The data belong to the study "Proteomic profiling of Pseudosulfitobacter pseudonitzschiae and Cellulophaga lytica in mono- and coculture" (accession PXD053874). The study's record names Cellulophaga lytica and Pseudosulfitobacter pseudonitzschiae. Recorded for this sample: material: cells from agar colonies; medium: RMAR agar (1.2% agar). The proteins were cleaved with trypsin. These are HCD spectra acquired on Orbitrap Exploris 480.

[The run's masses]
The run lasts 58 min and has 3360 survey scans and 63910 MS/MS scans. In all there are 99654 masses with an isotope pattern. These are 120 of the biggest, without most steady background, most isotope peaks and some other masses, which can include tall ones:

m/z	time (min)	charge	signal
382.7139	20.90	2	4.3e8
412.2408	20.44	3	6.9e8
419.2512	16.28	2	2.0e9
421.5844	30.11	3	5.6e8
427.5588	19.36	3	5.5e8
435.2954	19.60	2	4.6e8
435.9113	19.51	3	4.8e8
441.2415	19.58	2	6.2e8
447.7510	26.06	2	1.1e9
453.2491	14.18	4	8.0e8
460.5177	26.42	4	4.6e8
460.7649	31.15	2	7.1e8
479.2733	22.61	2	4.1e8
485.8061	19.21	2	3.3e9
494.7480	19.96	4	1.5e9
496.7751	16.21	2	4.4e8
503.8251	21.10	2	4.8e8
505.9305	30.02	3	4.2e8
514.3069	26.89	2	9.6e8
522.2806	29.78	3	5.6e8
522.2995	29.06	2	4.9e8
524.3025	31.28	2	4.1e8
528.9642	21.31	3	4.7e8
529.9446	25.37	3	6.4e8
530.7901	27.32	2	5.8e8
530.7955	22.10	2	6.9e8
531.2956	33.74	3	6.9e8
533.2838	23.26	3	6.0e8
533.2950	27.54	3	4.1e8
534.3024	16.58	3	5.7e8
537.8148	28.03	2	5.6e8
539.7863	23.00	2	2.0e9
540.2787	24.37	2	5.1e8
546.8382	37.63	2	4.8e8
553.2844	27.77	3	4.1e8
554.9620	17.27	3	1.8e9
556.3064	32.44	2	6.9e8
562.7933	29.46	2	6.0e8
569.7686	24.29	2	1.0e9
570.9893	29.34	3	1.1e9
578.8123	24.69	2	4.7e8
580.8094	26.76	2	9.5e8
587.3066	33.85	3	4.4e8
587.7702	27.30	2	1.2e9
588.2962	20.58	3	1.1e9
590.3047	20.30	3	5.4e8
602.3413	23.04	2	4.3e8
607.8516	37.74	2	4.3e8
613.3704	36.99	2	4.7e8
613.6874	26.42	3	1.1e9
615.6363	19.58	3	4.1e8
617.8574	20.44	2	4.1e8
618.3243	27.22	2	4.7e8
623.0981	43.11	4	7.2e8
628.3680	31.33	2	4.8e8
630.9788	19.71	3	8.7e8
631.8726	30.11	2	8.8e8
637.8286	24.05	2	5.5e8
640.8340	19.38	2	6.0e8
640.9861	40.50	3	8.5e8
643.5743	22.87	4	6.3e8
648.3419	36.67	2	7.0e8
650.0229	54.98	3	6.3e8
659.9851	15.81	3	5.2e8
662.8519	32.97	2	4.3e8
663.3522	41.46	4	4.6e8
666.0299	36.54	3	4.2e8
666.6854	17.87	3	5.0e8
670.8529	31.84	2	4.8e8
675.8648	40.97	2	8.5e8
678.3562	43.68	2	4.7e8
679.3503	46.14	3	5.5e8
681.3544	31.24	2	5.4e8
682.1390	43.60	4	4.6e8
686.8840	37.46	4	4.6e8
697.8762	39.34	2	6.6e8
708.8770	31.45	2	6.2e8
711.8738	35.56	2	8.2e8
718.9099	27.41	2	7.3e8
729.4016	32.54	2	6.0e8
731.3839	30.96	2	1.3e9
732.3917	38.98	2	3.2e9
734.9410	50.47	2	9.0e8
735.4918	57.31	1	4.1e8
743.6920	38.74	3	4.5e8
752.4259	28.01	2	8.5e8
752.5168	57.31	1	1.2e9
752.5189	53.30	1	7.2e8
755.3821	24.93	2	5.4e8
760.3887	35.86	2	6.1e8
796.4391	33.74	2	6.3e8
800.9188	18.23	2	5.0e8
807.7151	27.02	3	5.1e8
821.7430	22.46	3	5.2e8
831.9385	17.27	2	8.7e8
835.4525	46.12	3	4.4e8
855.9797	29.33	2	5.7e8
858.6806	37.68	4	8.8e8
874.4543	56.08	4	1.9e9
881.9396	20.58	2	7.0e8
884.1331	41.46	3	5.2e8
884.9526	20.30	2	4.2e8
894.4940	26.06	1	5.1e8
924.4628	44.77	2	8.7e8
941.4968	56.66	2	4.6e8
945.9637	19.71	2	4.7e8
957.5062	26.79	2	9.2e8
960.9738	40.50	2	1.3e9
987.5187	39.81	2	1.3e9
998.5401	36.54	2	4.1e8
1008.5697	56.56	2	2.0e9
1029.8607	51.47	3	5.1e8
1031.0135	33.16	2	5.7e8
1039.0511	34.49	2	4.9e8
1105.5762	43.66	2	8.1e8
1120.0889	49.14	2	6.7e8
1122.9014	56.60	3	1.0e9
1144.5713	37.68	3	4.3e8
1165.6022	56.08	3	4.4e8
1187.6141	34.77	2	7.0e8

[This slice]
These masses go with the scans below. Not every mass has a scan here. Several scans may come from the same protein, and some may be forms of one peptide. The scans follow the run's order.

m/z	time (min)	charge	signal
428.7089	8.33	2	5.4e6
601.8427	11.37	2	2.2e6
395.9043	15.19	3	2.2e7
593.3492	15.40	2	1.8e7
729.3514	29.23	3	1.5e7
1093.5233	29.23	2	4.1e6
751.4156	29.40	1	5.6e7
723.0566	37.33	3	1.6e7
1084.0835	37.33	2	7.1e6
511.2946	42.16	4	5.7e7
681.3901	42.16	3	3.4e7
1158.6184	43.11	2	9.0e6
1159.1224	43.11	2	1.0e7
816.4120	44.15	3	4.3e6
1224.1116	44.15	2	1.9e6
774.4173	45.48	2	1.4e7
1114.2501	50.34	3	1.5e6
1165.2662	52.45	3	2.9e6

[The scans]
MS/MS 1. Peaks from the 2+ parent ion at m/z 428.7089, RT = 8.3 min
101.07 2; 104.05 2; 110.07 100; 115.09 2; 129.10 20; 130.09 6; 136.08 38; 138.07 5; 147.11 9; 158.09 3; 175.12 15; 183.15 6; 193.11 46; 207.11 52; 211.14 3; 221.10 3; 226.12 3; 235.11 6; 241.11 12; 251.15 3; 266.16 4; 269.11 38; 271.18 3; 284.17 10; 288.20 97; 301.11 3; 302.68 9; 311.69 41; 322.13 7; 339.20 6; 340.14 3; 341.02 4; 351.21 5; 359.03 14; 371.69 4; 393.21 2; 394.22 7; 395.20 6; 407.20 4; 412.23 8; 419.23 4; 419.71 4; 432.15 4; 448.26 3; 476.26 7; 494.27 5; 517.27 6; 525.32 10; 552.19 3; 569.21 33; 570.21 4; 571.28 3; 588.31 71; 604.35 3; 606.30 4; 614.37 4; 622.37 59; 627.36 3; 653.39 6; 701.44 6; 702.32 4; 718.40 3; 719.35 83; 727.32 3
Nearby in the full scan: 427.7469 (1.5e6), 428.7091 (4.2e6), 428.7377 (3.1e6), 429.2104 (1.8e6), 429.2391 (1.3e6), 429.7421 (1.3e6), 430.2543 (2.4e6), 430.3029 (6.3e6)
Candidates, best first:
  HMANDLR | confident, 99%
Protein: Transcriptional regulator, Crp/Fnr family (Celly_2046, F0RDV7)
Marked peaks:
- y1 +R, 175.12
- y2 +L, 288.20
- y4 +ND, 517.27
- y5 +A, 588.31
- y6 +M, 719.35
- b2 +HM, 269.11
- b3 +A, 340.14
- b5 +ND, 569.21
- y1-NH3, 158.09
- y2-NH3, 271.18
- y5-NH3, 571.28
- y6-NH3, 702.32
- b3-H2O, 322.13
- b5-NH3, 552.19
- a2, 241.11
- prec-H2O(2+), 419.71
- internal AND, 301.11
- Imm-M, 104.05
- Imm-H, 110.07

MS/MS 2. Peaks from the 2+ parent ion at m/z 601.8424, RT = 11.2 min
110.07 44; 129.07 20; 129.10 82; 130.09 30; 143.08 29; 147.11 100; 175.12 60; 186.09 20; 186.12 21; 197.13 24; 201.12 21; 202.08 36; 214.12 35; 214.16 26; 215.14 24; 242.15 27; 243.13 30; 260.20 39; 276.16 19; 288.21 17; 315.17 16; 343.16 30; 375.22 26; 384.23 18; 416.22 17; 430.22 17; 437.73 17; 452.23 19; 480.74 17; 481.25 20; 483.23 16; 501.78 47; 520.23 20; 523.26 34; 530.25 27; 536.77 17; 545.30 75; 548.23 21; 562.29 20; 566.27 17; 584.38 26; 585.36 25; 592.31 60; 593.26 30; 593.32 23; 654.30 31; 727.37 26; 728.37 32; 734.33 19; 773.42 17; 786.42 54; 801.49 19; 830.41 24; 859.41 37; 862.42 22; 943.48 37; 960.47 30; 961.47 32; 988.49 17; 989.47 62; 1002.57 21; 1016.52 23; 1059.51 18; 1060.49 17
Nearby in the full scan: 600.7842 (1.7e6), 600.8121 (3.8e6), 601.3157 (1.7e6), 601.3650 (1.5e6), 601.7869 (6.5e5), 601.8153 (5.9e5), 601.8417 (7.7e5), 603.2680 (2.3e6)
Candidates, best first:
  LSSNGKDQIIK | confident, 99%
Protein: Transcriptional regulator, Crp/Fnr family (Celly_2046, F0RDV7)
Marked peaks:
- y1 +K, 147.11
- y2 +I, 260.20
- y7, 801.49
- y9 +SN, 1002.57
- y9(2+), 501.78
- y10(2+) +S, 545.30
- b2 +LS, 201.12
- b8, 830.41
- b9 +I, 943.48
- y1-H2O, 129.10
- y1-NH3, 130.09
- b7-NH3(2+), 343.16
- prec-NH3(2+), 593.32

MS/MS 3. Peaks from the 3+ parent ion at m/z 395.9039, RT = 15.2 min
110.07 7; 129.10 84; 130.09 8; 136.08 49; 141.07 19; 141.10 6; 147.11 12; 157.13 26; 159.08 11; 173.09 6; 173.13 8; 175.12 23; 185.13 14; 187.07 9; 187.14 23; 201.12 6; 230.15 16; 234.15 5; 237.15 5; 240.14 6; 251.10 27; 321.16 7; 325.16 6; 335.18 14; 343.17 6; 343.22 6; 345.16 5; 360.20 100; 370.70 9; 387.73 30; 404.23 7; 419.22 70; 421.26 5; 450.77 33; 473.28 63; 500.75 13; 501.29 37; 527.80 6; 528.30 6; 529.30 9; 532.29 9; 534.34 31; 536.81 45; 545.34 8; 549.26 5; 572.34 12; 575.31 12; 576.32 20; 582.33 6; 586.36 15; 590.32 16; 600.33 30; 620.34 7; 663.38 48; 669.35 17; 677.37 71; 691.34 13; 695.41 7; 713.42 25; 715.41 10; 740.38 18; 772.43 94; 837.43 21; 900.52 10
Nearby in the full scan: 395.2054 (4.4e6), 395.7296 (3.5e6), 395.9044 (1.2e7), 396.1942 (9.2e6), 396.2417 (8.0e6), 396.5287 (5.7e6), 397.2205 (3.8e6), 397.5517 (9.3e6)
Candidates, best first:
  LATKGEILGQR | confident, 99%
Protein: Transcriptional regulator, Crp/Fnr family (Celly_2046, F0RDV7)
Marked peaks:
- y1 +R, 175.12
- y3 +GQ, 360.20
- y4 +L, 473.28
- y4(2+), 237.15
- y5 +I, 586.36
- y6 +E, 715.41
- y7 +G, 772.43
- y8 +K, 900.52
- y8(2+), 450.77
- y9(2+) +T, 501.29
- y10(2+) +A, 536.81
- b2 +LA, 185.13
- b6, 600.33
- b7 +I, 713.42
- y3-NH3, 343.17
- y10-H2O(2+), 527.80
- b6-H2O, 582.33
- b7-H2O, 695.41
- a2, 157.13
- a6, 572.34
- internal AT, 173.09
- internal TK, 230.15
- y10-H2O(2+) M+1, 528.30
Likely also present: ADYPAHQWAK, 3+, precursor 396.19. Ions: y1 147.11, b2 187.07, y3 404.23, y4 532.29, y5 669.35, y7 837.43

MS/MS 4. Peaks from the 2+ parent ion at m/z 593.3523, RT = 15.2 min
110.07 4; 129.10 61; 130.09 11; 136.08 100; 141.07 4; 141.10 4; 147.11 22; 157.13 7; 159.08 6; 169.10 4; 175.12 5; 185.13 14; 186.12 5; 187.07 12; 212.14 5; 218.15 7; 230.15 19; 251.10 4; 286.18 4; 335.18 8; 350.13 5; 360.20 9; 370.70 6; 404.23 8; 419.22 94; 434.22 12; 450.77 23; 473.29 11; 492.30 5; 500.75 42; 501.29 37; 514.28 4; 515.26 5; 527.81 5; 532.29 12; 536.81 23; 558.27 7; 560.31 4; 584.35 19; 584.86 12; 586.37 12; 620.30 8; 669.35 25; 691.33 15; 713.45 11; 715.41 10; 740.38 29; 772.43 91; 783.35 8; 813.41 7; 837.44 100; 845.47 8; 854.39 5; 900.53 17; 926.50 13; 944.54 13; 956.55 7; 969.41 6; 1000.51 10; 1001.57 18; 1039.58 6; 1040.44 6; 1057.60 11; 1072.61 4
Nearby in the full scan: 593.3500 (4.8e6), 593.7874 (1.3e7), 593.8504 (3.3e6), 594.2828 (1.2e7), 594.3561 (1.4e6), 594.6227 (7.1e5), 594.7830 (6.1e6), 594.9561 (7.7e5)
Same neutral mass as scan 3, at another charge and at about the same time. Recurring here: scan 3's y4, y5, y6, y7, y8, y8(2+), y9(2+) and y10(2+).
Candidates, best first:
  LATKGEILGQR | confident, 99%
Protein: Transcriptional regulator, Crp/Fnr family (Celly_2046, F0RDV7)
Marked peaks:
- y1 +R, 175.12
- y3 +GQ, 360.20
- y4 +L, 473.29
- y5 +I, 586.37
- y6 +E, 715.41
- y7 +G, 772.43
- y8 +K, 900.53
- y8(2+), 450.77
- y9 +T, 1001.57
- y9(2+), 501.29
- y10 +A, 1072.61
- y10(2+), 536.81
- b2 +LA, 185.13
- b3 +T, 286.18
- y10-H2O(2+), 527.81
- a2, 157.13
- prec-H2O(2+), 584.35
Likely also present: ADYPAHQWAK, 2+, precursor 593.79. Ions: y1 147.11, b2 187.07, y2 218.15, b3 350.13, y3 404.23, y4 532.29, y5 669.35, y6 740.38, b7 783.35, y7 837.44

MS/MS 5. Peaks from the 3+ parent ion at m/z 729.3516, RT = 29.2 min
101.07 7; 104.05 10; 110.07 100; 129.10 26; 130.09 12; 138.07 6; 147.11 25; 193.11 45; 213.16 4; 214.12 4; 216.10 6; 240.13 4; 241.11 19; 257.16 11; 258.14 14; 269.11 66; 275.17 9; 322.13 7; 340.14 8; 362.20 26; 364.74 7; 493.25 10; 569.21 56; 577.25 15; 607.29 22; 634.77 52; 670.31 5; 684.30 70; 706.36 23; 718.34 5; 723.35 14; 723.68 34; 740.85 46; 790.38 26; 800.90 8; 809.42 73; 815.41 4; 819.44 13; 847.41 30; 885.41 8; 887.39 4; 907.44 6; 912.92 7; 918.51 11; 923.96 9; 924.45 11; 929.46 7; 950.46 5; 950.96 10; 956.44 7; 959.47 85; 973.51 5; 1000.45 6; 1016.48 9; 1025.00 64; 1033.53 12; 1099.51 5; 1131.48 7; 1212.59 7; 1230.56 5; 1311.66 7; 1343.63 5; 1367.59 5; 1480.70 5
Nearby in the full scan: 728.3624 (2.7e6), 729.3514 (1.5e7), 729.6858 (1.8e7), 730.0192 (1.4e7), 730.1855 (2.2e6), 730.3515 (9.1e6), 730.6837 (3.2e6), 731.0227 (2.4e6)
Relative to scan 1, the neutral mass is about 1329.63 Da heavier. The peaks in common include scan 1's b2, b3 and b5.
Candidates, best first:
  HMANDLREADDVIVNMSQK | confident, 99%
Protein: Transcriptional regulator, Crp/Fnr family (Celly_2046, F0RDV7)
Marked peaks:
- y1 +K, 147.11
- y2 +Q, 275.17
- y3 +S, 362.20
- y4 +M, 493.25
- y5 +N, 607.29
- y6 +V, 706.36
- y7 +I, 819.44
- y8 +V, 918.51
- y9 +D, 1033.53
- y14(2+), 809.42
- y17(2+) +AND, 959.47
- y18(2+) +M, 1025.00
- b2 +HM, 269.11
- b3 +A, 340.14
- b5 +ND, 569.21
- b10(2+), 577.25
- b11(2+) +D, 634.77
- b12 +V, 1367.59
- b12(2+), 684.30
- b13(2+) +I, 740.85
- b14(2+) +V, 790.38
- b15(2+) +N, 847.41
- b16(2+) +M, 912.92
- b17(2+) +S, 956.44
- y1-H2O, 129.10
- y1-NH3, 130.09
- y2-H2O, 257.16
- y2-NH3, 258.14
- y14-NH3(2+), 800.90
- y17-H2O(2+), 950.46
- y17-NH3(2+), 950.96
- y18-NH3(2+), 1016.48
- b3-H2O, 322.13
- a2, 241.11
- prec-H2O(3+), 723.35
- prec-NH3(3+), 723.68
- internal VI, 213.16
- internal VN, 214.12
- internal SQ, 216.10
- Imm-Q, 101.07
- Imm-M, 104.05
- Imm-H, 110.07

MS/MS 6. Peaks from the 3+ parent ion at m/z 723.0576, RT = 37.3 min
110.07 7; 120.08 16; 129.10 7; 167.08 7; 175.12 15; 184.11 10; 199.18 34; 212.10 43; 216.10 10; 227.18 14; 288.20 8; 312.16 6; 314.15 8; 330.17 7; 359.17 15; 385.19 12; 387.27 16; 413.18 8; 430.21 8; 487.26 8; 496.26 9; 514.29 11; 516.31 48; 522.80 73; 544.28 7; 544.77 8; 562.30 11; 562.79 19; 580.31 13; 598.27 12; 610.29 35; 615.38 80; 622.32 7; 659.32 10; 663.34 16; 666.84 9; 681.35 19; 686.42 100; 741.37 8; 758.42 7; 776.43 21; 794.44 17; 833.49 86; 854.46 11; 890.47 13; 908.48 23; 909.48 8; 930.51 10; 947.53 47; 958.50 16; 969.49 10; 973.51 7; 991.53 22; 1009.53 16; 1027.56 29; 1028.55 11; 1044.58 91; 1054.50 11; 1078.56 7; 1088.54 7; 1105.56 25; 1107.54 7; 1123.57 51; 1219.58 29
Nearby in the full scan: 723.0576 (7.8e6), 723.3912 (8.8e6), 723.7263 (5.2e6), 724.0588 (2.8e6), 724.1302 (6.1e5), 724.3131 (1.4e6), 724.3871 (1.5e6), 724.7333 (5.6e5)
Candidates, best first:
  ESILHTLNTNPNFAVEVLR | confident, 99%
Protein: Transcriptional regulator, Crp/Fnr family (Celly_2046, F0RDV7)
Marked peaks:
- y1 +R, 175.12
- y2 +L, 288.20
- y3 +V, 387.27
- y4 +E, 516.31
- y5 +V, 615.38
- y6 +A, 686.42
- y7 +F, 833.49
- y8 +N, 947.53
- y9 +P, 1044.58
- y9(2+), 522.80
- b3 +ESI, 330.17
- b5 +LH, 580.31
- b6 +T, 681.35
- b7 +L, 794.44
- b8 +N, 908.48
- b9 +T, 1009.53
- b10 +N, 1123.57
- b13(2+) +PNF, 741.37
- y8-NH3, 930.51
- y9-NH3, 1027.56
- y9-NH3(2+), 514.29
- b3-H2O, 312.16
- b6-H2O, 663.34
- b7-H2O, 776.43
- b8-H2O, 890.47
- b9-H2O, 991.53
- b9-H2O(2+), 496.26
- b10-H2O, 1105.56
- b12-NH3(2+), 659.32
- internal NP-CO, 184.11
- internal IL-CO, 199.18
- internal NP, 212.10
- internal NT, 216.10
- internal IL, 227.18
- internal PNF, 359.17
- internal PNFA, 430.21
- Imm-H, 110.07
- Imm-F, 120.08

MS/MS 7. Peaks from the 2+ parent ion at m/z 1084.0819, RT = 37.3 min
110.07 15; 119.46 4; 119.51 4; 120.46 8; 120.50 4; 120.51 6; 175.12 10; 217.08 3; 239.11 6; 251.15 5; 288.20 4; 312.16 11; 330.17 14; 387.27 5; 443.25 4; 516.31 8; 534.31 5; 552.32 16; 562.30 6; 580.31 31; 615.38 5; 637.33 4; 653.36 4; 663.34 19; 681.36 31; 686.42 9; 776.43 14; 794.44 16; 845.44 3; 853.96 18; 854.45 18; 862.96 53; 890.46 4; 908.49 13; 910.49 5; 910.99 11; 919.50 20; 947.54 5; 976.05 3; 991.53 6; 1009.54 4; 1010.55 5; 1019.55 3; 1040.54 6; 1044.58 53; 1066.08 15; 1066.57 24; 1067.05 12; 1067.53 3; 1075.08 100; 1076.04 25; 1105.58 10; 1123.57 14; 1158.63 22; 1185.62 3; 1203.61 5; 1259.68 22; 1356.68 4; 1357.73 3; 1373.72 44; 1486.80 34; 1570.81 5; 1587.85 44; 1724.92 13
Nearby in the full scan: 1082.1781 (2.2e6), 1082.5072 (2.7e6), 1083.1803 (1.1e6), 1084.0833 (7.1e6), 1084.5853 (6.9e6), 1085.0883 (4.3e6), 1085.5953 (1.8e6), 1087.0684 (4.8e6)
The same neutral mass as scan 6, in a different charge state and at about the same time. Recurring here: that scan's y1, y2, y3, y4, y5, y6, y8 and y9.
Candidates, best first:
  ESILHTLNTNPNFAVEVLR | confident, 99%
Protein: Transcriptional regulator, Crp/Fnr family (Celly_2046, F0RDV7)
Marked peaks:
- y1 +R, 175.12
- y2 +L, 288.20
- y3 +V, 387.27
- y4 +E, 516.31
- y5 +V, 615.38
- y6 +A, 686.42
- y8 +NF, 947.54
- y9 +P, 1044.58
- y10 +N, 1158.63
- y11 +T, 1259.68
- y12 +N, 1373.72
- y13 +L, 1486.80
- y14 +T, 1587.85
- y15 +H, 1724.92
- y15(2+), 862.96
- y16(2+) +L, 919.50
- y17(2+) +I, 976.05
- y18(2+) +S, 1019.55
- b2 +ES, 217.08
- b3 +I, 330.17
- b4 +L, 443.25
- b5 +H, 580.31
- b6 +T, 681.36
- b7 +L, 794.44
- b8 +N, 908.49
- b9 +T, 1009.54
- b10 +N, 1123.57
- b10(2+), 562.30
- y12-NH3, 1356.68
- y14-NH3, 1570.81
- y15-H2O(2+), 853.96
- y15-NH3(2+), 854.45
- y16-H2O(2+), 910.49
- y16-NH3(2+), 910.99
- y18-H2O(2+), 1010.55
- b3-H2O, 312.16
- b6-H2O, 663.34
- b7-H2O, 776.43
- b8-H2O, 890.46
- b9-H2O, 991.53
- b10-H2O, 1105.58
- b11-NH3, 1203.61
- a5, 552.32
- prec-H2O(2+), 1075.08
- internal HT, 239.11
- internal LH, 251.15
- Imm-H, 110.07

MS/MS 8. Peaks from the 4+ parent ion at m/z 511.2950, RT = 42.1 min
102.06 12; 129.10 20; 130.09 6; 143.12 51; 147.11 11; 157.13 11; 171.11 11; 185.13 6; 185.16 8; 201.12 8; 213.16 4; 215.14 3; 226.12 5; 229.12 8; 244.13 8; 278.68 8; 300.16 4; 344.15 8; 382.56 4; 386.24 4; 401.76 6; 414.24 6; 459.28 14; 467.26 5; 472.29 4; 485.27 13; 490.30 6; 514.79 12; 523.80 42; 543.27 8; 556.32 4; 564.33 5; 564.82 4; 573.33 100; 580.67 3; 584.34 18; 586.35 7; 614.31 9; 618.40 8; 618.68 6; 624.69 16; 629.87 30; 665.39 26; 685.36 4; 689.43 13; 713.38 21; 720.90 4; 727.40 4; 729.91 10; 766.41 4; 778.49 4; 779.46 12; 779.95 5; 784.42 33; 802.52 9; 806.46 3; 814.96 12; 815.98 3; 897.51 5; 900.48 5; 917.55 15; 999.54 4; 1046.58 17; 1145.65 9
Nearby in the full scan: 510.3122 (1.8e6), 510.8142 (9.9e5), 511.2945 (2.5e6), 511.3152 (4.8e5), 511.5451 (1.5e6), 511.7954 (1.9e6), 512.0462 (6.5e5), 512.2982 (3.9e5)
Candidates, best first:
  VGEVIKSAFTLLGIEVPNR | tentative, 55%
  something else | tentative, 45%
Protein: Arginine--tRNA ligase (argS, F0RF25), if the peptide is right
Marked peaks:
- y5, 614.31
- y6 +I, 727.40
- y7 +G, 784.42
- y8 +L, 897.51
- y10(2+) +TL, 556.32
- y12(2+) +AF, 665.39
- y16(3+), 586.35
- b11, 1145.65
- b11(2+), 573.33
- b12(2+) +L, 629.87
- y7-H2O, 766.41
- b11-H2O(2+), 564.33
- b11-NH3(2+), 564.82
- a2, 129.10
- internal GIE, 300.16
- Imm-E, 102.06

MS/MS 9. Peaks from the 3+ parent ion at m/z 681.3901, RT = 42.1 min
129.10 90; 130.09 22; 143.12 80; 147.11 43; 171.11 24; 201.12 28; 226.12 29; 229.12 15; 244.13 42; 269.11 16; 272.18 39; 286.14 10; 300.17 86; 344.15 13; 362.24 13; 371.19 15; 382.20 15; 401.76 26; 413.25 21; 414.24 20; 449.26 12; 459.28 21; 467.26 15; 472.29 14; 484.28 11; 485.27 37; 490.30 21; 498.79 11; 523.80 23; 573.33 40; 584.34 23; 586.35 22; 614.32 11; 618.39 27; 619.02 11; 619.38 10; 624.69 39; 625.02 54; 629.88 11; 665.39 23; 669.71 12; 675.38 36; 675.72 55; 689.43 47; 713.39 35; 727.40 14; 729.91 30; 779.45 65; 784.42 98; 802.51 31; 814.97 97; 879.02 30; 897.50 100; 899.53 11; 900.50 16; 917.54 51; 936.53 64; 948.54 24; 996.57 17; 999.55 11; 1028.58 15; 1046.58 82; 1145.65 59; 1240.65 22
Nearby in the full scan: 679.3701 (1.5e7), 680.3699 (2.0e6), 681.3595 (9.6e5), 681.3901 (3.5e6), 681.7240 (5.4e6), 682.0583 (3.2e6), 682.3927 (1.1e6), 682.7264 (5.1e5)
Candidates, best first:
  VGEVIKSAFTLLGIEVPNR | tentative, 45%
  something else | tentative, 55%
Protein: Arginine--tRNA ligase (argS, F0RF25), if the peptide is right
Marked peaks:
- y5, 614.32
- y6 +I, 727.40
- y7 +G, 784.42
- y8 +L, 897.50
- y8(2+), 449.26
- y12(2+), 665.39
- y16(2+), 879.02
- y16(3+), 586.35
- b3 +VGE, 286.14
- b11, 1145.65
- b11(2+), 573.33
- b12(2+) +L, 629.88
- b15(2+) +GIE, 779.45
- a2, 129.10
- prec-H2O(3+), 675.38
- prec-NH3(3+), 675.72

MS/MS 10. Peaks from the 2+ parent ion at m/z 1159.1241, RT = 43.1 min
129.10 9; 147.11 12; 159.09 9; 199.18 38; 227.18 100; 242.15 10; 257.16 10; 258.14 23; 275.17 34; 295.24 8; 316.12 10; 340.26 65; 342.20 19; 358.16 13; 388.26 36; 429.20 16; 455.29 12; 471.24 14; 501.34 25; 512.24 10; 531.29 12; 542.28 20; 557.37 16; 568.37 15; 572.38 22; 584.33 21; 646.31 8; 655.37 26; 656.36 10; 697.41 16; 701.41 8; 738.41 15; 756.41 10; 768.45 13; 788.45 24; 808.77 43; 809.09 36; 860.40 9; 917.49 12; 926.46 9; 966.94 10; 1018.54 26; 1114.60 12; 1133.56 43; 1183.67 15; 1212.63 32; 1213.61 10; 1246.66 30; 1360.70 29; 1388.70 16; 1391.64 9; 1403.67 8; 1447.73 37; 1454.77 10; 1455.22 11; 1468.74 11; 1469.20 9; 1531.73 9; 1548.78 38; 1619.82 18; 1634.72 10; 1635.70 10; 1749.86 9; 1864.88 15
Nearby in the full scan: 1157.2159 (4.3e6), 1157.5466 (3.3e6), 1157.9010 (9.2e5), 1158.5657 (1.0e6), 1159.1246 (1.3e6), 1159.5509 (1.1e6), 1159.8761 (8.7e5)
Candidates, best first:
  ILILDEATSNLDTESEALIQK via the M+1 peak | fairly confident, 90%
Protein: Xenobiotic-transporting ATPase (Celly_0877, F0RD22)
Marked peaks:
- y1 +K, 147.11
- y2 +Q, 275.17
- y3 +I, 388.26
- y4 +L, 501.34
- y5 +A, 572.38
- y6 +E, 701.41
- y7 +S, 788.45
- y8 +E, 917.49
- y9 +T, 1018.54
- y10 +D, 1133.56
- y11 +L, 1246.66
- y12 +N, 1360.70
- y13 +S, 1447.73
- y14 +T, 1548.78
- y15 +A, 1619.82
- b2 +IL, 227.18
- b3 +I, 340.26
- b5 +LD, 568.37
- b6 +E, 697.41
- b7 +A, 768.45
- b11, 1183.67
- y1-H2O, 129.10
- y2-H2O, 257.16
- y2-NH3, 258.14
- a2, 199.18
- internal IQ, 242.15
- internal DEA, 316.12
- internal ILD, 342.20
- internal LDE, 358.16
- internal LDEA, 429.20
- internal LILD, 455.29
- internal ILDE, 471.24

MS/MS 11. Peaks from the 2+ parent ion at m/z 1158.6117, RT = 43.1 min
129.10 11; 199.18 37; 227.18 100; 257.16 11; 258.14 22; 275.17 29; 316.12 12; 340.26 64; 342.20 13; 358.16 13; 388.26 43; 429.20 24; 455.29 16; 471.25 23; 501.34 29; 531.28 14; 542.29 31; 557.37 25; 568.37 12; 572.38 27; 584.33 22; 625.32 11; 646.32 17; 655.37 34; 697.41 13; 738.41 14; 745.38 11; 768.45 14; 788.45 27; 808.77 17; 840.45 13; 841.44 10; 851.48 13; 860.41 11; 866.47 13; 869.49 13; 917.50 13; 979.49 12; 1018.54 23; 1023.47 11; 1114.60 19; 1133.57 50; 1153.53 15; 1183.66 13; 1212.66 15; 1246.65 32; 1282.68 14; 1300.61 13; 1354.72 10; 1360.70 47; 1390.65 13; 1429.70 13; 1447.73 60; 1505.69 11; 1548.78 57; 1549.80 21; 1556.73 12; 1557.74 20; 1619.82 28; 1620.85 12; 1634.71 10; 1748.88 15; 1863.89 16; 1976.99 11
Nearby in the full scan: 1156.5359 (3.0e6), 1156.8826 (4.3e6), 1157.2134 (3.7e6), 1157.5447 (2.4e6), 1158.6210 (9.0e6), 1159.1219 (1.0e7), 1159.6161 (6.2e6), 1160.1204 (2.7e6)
Candidates, best first:
  ILILDEATSNLDTESEALIQK | confident, 99%
Protein: Xenobiotic-transporting ATPase (Celly_0877, F0RD22)
Marked peaks:
- y2 +QK, 275.17
- y3 +I, 388.26
- y4 +L, 501.34
- y5 +A, 572.38
- y7 +SE, 788.45
- y8 +E, 917.50
- y9 +T, 1018.54
- y10 +D, 1133.57
- y11 +L, 1246.65
- y12 +N, 1360.70
- y13 +S, 1447.73
- y14 +T, 1548.78
- y15 +A, 1619.82
- y16 +E, 1748.88
- y17 +D, 1863.89
- y18 +L, 1976.99
- b2 +IL, 227.18
- b3 +I, 340.26
- b5 +LD, 568.37
- b6 +E, 697.41
- b7 +A, 768.45
- b8 +T, 869.49
- b11 +SNL, 1183.66
- y1-H2O, 129.10
- y2-H2O, 257.16
- y2-NH3, 258.14
- y13-H2O, 1429.70
- b8-H2O, 851.48
- a2, 199.18
- internal DEA, 316.12
- internal ILD, 342.20
- internal LDE, 358.16
- internal LDEA, 429.20
- internal LILD, 455.29
- internal ILDE, 471.25
Likely also present: LTIGPSIENGFYYDVDLGEGR, 2+, precursor 1158.07. Ions: y6 646.32, y7 745.38, y8 860.41, y9 1023.47

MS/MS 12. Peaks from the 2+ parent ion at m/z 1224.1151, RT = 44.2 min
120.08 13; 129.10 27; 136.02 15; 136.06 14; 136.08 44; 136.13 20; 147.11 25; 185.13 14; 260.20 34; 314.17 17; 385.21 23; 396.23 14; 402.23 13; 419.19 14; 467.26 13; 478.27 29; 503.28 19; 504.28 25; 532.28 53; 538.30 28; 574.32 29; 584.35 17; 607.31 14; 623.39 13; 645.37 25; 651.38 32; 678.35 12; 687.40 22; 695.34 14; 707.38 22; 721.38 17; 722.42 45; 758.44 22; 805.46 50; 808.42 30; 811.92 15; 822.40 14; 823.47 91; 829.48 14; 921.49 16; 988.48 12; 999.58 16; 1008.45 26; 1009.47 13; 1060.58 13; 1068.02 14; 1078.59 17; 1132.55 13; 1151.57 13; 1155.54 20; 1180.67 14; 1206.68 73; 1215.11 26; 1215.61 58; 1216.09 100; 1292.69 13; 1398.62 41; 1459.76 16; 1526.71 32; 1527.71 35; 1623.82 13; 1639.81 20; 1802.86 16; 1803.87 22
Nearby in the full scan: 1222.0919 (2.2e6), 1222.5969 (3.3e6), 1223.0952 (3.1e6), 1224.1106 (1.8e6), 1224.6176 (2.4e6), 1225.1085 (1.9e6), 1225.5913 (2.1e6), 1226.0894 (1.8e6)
Candidates, best first:
  IAEAFIYLKNEFGEDENGFLK | confident, 99%
Protein: Transcriptional regulator, Crp/Fnr family (Celly_2046, F0RDV7)
Marked peaks:
- y1 +K, 147.11
- y2 +L, 260.20
- y6, 707.38
- y7 +D, 822.40
- y9 +GE, 1008.45
- y10 +F, 1155.54
- y12 +NE, 1398.62
- y13 +K, 1526.71
- y14 +L, 1639.81
- y15 +Y, 1802.86
- b2 +IA, 185.13
- b3 +E, 314.17
- b4 +A, 385.21
- b5 +F, 532.28
- b6 +I, 645.37
- b7 +Y, 808.42
- b11, 1292.69
- y1-H2O, 129.10
- a5, 504.28
- prec-H2O(2+), 1215.11
- prec-NH3(2+), 1215.61
- internal AEAF, 419.19
- Imm-F, 120.08
- y13 M+1, 1527.71
- y15 M+1, 1803.87

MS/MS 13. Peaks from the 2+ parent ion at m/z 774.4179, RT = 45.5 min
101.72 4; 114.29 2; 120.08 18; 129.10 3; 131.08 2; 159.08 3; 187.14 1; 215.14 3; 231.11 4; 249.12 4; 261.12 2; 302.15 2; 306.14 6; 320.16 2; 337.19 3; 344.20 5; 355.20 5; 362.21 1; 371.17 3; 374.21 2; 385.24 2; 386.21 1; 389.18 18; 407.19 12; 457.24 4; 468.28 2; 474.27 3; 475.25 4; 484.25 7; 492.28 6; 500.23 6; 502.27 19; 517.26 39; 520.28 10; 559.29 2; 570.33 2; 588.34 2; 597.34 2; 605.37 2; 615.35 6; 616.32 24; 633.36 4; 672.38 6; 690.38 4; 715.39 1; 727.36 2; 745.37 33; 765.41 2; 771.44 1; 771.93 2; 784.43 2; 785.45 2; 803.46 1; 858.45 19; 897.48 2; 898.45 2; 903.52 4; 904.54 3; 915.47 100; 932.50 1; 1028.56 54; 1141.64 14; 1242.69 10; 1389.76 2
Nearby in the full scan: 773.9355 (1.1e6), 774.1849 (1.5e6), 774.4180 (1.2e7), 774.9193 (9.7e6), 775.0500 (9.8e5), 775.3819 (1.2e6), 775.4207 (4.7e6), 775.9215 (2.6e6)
Candidates, best first:
  SAFTLLGIEVPNRM | confident, 99%
Protein: Arginine--tRNA ligase (argS, F0RF25)
Marked peaks:
- y4, 517.26
- y5 +V, 616.32
- y6 +E, 745.37
- y7 +I, 858.45
- y8 +G, 915.47
- y9 +L, 1028.56
- y10 +L, 1141.64
- y12 +FT, 1389.76
- b2 +SA, 159.08
- b3 +F, 306.14
- b4 +T, 407.19
- b5 +L, 520.28
- b6 +L, 633.36
- b7 +G, 690.38
- b8 +I, 803.46
- y4-NH3, 500.23
- y6-H2O, 727.36
- y8-NH3, 898.45
- b4-H2O, 389.18
- b5-H2O, 502.27
- b6-H2O, 615.35
- b7-H2O, 672.38
- b8-H2O, 785.45
- a2, 131.08
- a5, 492.28
- a6, 605.37
- prec-H2O(2+), 765.41
- internal TL-CO, 187.14
- internal TL, 215.14
- internal FT-H2O, 231.11
- internal FT, 249.12
- internal AFT-H2O, 302.15
- internal AFT, 320.16
- internal TLLG, 385.24
- Imm-F, 120.08

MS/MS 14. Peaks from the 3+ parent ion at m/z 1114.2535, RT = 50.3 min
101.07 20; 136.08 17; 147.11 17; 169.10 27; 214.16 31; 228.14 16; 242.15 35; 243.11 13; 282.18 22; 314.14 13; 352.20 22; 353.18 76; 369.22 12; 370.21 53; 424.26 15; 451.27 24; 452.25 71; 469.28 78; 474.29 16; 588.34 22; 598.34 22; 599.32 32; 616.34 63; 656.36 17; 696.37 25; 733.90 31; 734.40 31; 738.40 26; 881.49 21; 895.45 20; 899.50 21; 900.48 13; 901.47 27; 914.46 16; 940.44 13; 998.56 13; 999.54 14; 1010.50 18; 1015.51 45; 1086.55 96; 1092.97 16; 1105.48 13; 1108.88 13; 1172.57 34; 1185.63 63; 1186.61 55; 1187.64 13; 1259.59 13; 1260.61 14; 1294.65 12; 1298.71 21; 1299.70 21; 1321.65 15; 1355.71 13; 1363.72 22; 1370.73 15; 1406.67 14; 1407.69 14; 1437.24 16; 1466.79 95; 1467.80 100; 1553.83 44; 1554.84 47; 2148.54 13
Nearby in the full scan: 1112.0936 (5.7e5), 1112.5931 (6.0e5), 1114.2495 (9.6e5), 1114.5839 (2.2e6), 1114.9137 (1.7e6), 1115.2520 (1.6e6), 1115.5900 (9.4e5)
Candidates, best first:
  QIQVFPSVVQNAAQNYSPALVANYTYDLVK | confident, 99%
Protein: Arginine--tRNA ligase (argS, F0RF25)
Marked peaks:
- y1 +K, 147.11
- y4 +DLV, 474.29
- y6 +TY, 738.40
- y7 +Y, 901.47
- y8 +N, 1015.51
- y9 +A, 1086.55
- y10 +V, 1185.63
- y11 +L, 1298.71
- y13 +PA, 1466.79
- y13(2+), 733.90
- y14 +S, 1553.83
- b2 +QI, 242.15
- b3 +Q, 370.21
- b4 +V, 469.28
- b5 +F, 616.34
- b8 +PSV, 899.50
- b9 +V, 998.56
- b3-H2O, 352.20
- b3-NH3, 353.18
- b4-H2O, 451.27
- b4-NH3, 452.25
- b5-H2O, 598.34
- b5-NH3, 599.32
- b6-NH3, 696.37
- b8-H2O, 881.49
- a1, 101.07
- a2, 214.16
- internal PA, 169.10
- internal QV, 228.14
- internal QN, 243.11
- internal PAL, 282.18
- internal SPAL, 369.22
- Imm-Y, 136.08
- y13(2+) M+1, 734.40
- y13 M+1, 1467.80
- y14 M+1, 1554.84

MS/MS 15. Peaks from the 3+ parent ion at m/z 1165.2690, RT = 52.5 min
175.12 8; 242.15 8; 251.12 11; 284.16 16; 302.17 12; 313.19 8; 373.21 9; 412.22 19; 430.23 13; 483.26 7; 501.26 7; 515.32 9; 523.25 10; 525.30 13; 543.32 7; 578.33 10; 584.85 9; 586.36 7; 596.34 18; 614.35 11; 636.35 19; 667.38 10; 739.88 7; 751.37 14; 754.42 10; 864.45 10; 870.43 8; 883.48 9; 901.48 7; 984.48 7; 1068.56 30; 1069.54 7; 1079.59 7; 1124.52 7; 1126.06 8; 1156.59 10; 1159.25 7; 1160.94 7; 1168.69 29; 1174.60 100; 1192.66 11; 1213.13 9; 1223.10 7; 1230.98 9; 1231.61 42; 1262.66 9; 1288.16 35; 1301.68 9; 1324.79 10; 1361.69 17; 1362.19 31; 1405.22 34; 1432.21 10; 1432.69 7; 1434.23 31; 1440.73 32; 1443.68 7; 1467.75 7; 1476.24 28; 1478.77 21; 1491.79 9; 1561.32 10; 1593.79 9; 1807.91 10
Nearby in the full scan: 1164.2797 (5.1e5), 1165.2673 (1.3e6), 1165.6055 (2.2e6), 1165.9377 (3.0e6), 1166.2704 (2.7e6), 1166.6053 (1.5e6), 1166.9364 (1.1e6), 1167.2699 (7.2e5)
Candidates, best first:
  STIAGLAASFLNPDGGTITIDGNDLSKIDLNSFR | confident, 99%
Protein: Xenobiotic-transporting ATPase (Celly_0877, F0RD22)
Marked peaks:
- y1 +R, 175.12
- y4 +NSF, 523.25
- y5 +L, 636.35
- y6 +D, 751.37
- y7 +I, 864.45
- y9 +SK, 1079.59
- y10 +L, 1192.66
- y13 +GND, 1478.77
- y13(2+), 739.88
- y14 +D, 1593.79
- y16 +TI, 1807.91
- y20(2+), 1068.56
- y21(2+) +D, 1126.06
- y22(2+) +P, 1174.60
- y23(2+) +N, 1231.61
- y24(2+) +L, 1288.16
- y25(2+) +F, 1361.69
- y26(2+) +S, 1405.22
- y27(2+) +A, 1440.73
- y28(2+) +A, 1476.24
- y30(2+) +GL, 1561.32
- b3 +STI, 302.17
- b4 +A, 373.21
- b5 +G, 430.23
- b6 +L, 543.32
- b7 +A, 614.35
- y23-NH3(2+), 1223.10
- y27-NH3(2+), 1432.21
- y28-NH3(2+), 1467.75
- b3-H2O, 284.16
- b5-H2O, 412.22
- b6-H2O, 525.30
- b7-H2O, 596.34
- b8-H2O, 667.38
- b9-H2O, 754.42
- b10-H2O, 901.48
- a6, 515.32
- a7, 586.36
- prec-H2O(3+), 1159.25
- internal IAG, 242.15
- internal AGLA, 313.19
- y25(2+) M+1, 1362.19

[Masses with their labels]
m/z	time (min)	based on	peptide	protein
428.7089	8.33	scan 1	HMANDLR	Transcriptional regulator, Crp/Fnr family (F0RDV7)
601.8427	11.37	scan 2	LSSNGKDQIIK	Transcriptional regulator, Crp/Fnr family (F0RDV7)
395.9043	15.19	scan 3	LATKGEILGQR	Transcriptional regulator, Crp/Fnr family (F0RDV7)
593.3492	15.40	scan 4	LATKGEILGQR	Transcriptional regulator, Crp/Fnr family (F0RDV7)
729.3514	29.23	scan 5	HMANDLREADDVIVNMSQK	Transcriptional regulator, Crp/Fnr family (F0RDV7)
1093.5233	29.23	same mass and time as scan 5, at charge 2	HMANDLREADDVIVNMSQK	Transcriptional regulator, Crp/Fnr family (F0RDV7)
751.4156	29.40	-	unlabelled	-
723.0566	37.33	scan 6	ESILHTLNTNPNFAVEVLR	Transcriptional regulator, Crp/Fnr family (F0RDV7)
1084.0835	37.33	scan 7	ESILHTLNTNPNFAVEVLR	Transcriptional regulator, Crp/Fnr family (F0RDV7)
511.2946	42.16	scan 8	VGEVIKSAFTLLGIEVPNR (uncertain)	argS, if the peptide is right
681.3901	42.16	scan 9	VGEVIKSAFTLLGIEVPNR (only a guess)	argS, if the peptide is right
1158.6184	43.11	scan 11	ILILDEATSNLDTESEALIQK	Xenobiotic-transporting ATPase (F0RD22)
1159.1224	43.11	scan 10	ILILDEATSNLDTESEALIQK via the M+1 peak	Xenobiotic-transporting ATPase (F0RD22)
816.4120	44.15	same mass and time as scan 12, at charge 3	IAEAFIYLKNEFGEDENGFLK	Transcriptional regulator, Crp/Fnr family (F0RDV7)
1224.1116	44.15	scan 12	IAEAFIYLKNEFGEDENGFLK	Transcriptional regulator, Crp/Fnr family (F0RDV7)
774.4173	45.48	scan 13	SAFTLLGIEVPNRM	argS
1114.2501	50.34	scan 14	QIQVFPSVVQNAAQNYSPALVANYTYDLVK	argS
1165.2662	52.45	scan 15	STIAGLAASFLNPDGGTITIDGNDLSKIDLNSFR	Xenobiotic-transporting ATPase (F0RD22)

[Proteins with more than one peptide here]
- Scans 1, 2, 3, 4, 5, 6, 7 and 12: 6 peptides of Transcriptional regulator, Crp/Fnr family (Celly_2046, F0RDV7). These scans cover residues 64-85, 111-148 and 154-174 of its 228 residues.
- Scans 10, 11 and 15: 2 peptides of Xenobiotic-transporting ATPase (Celly_0877, F0RD22). These scans cover residues 381-414 and 498-518 of its 579 residues.
- Scans 13 and 14: 2 peptides of Arginine--tRNA ligase (argS, F0RF25). These scans cover residues 512-541 and 577-590 of its 590 residues. Scans 8 and 9 may belong here too.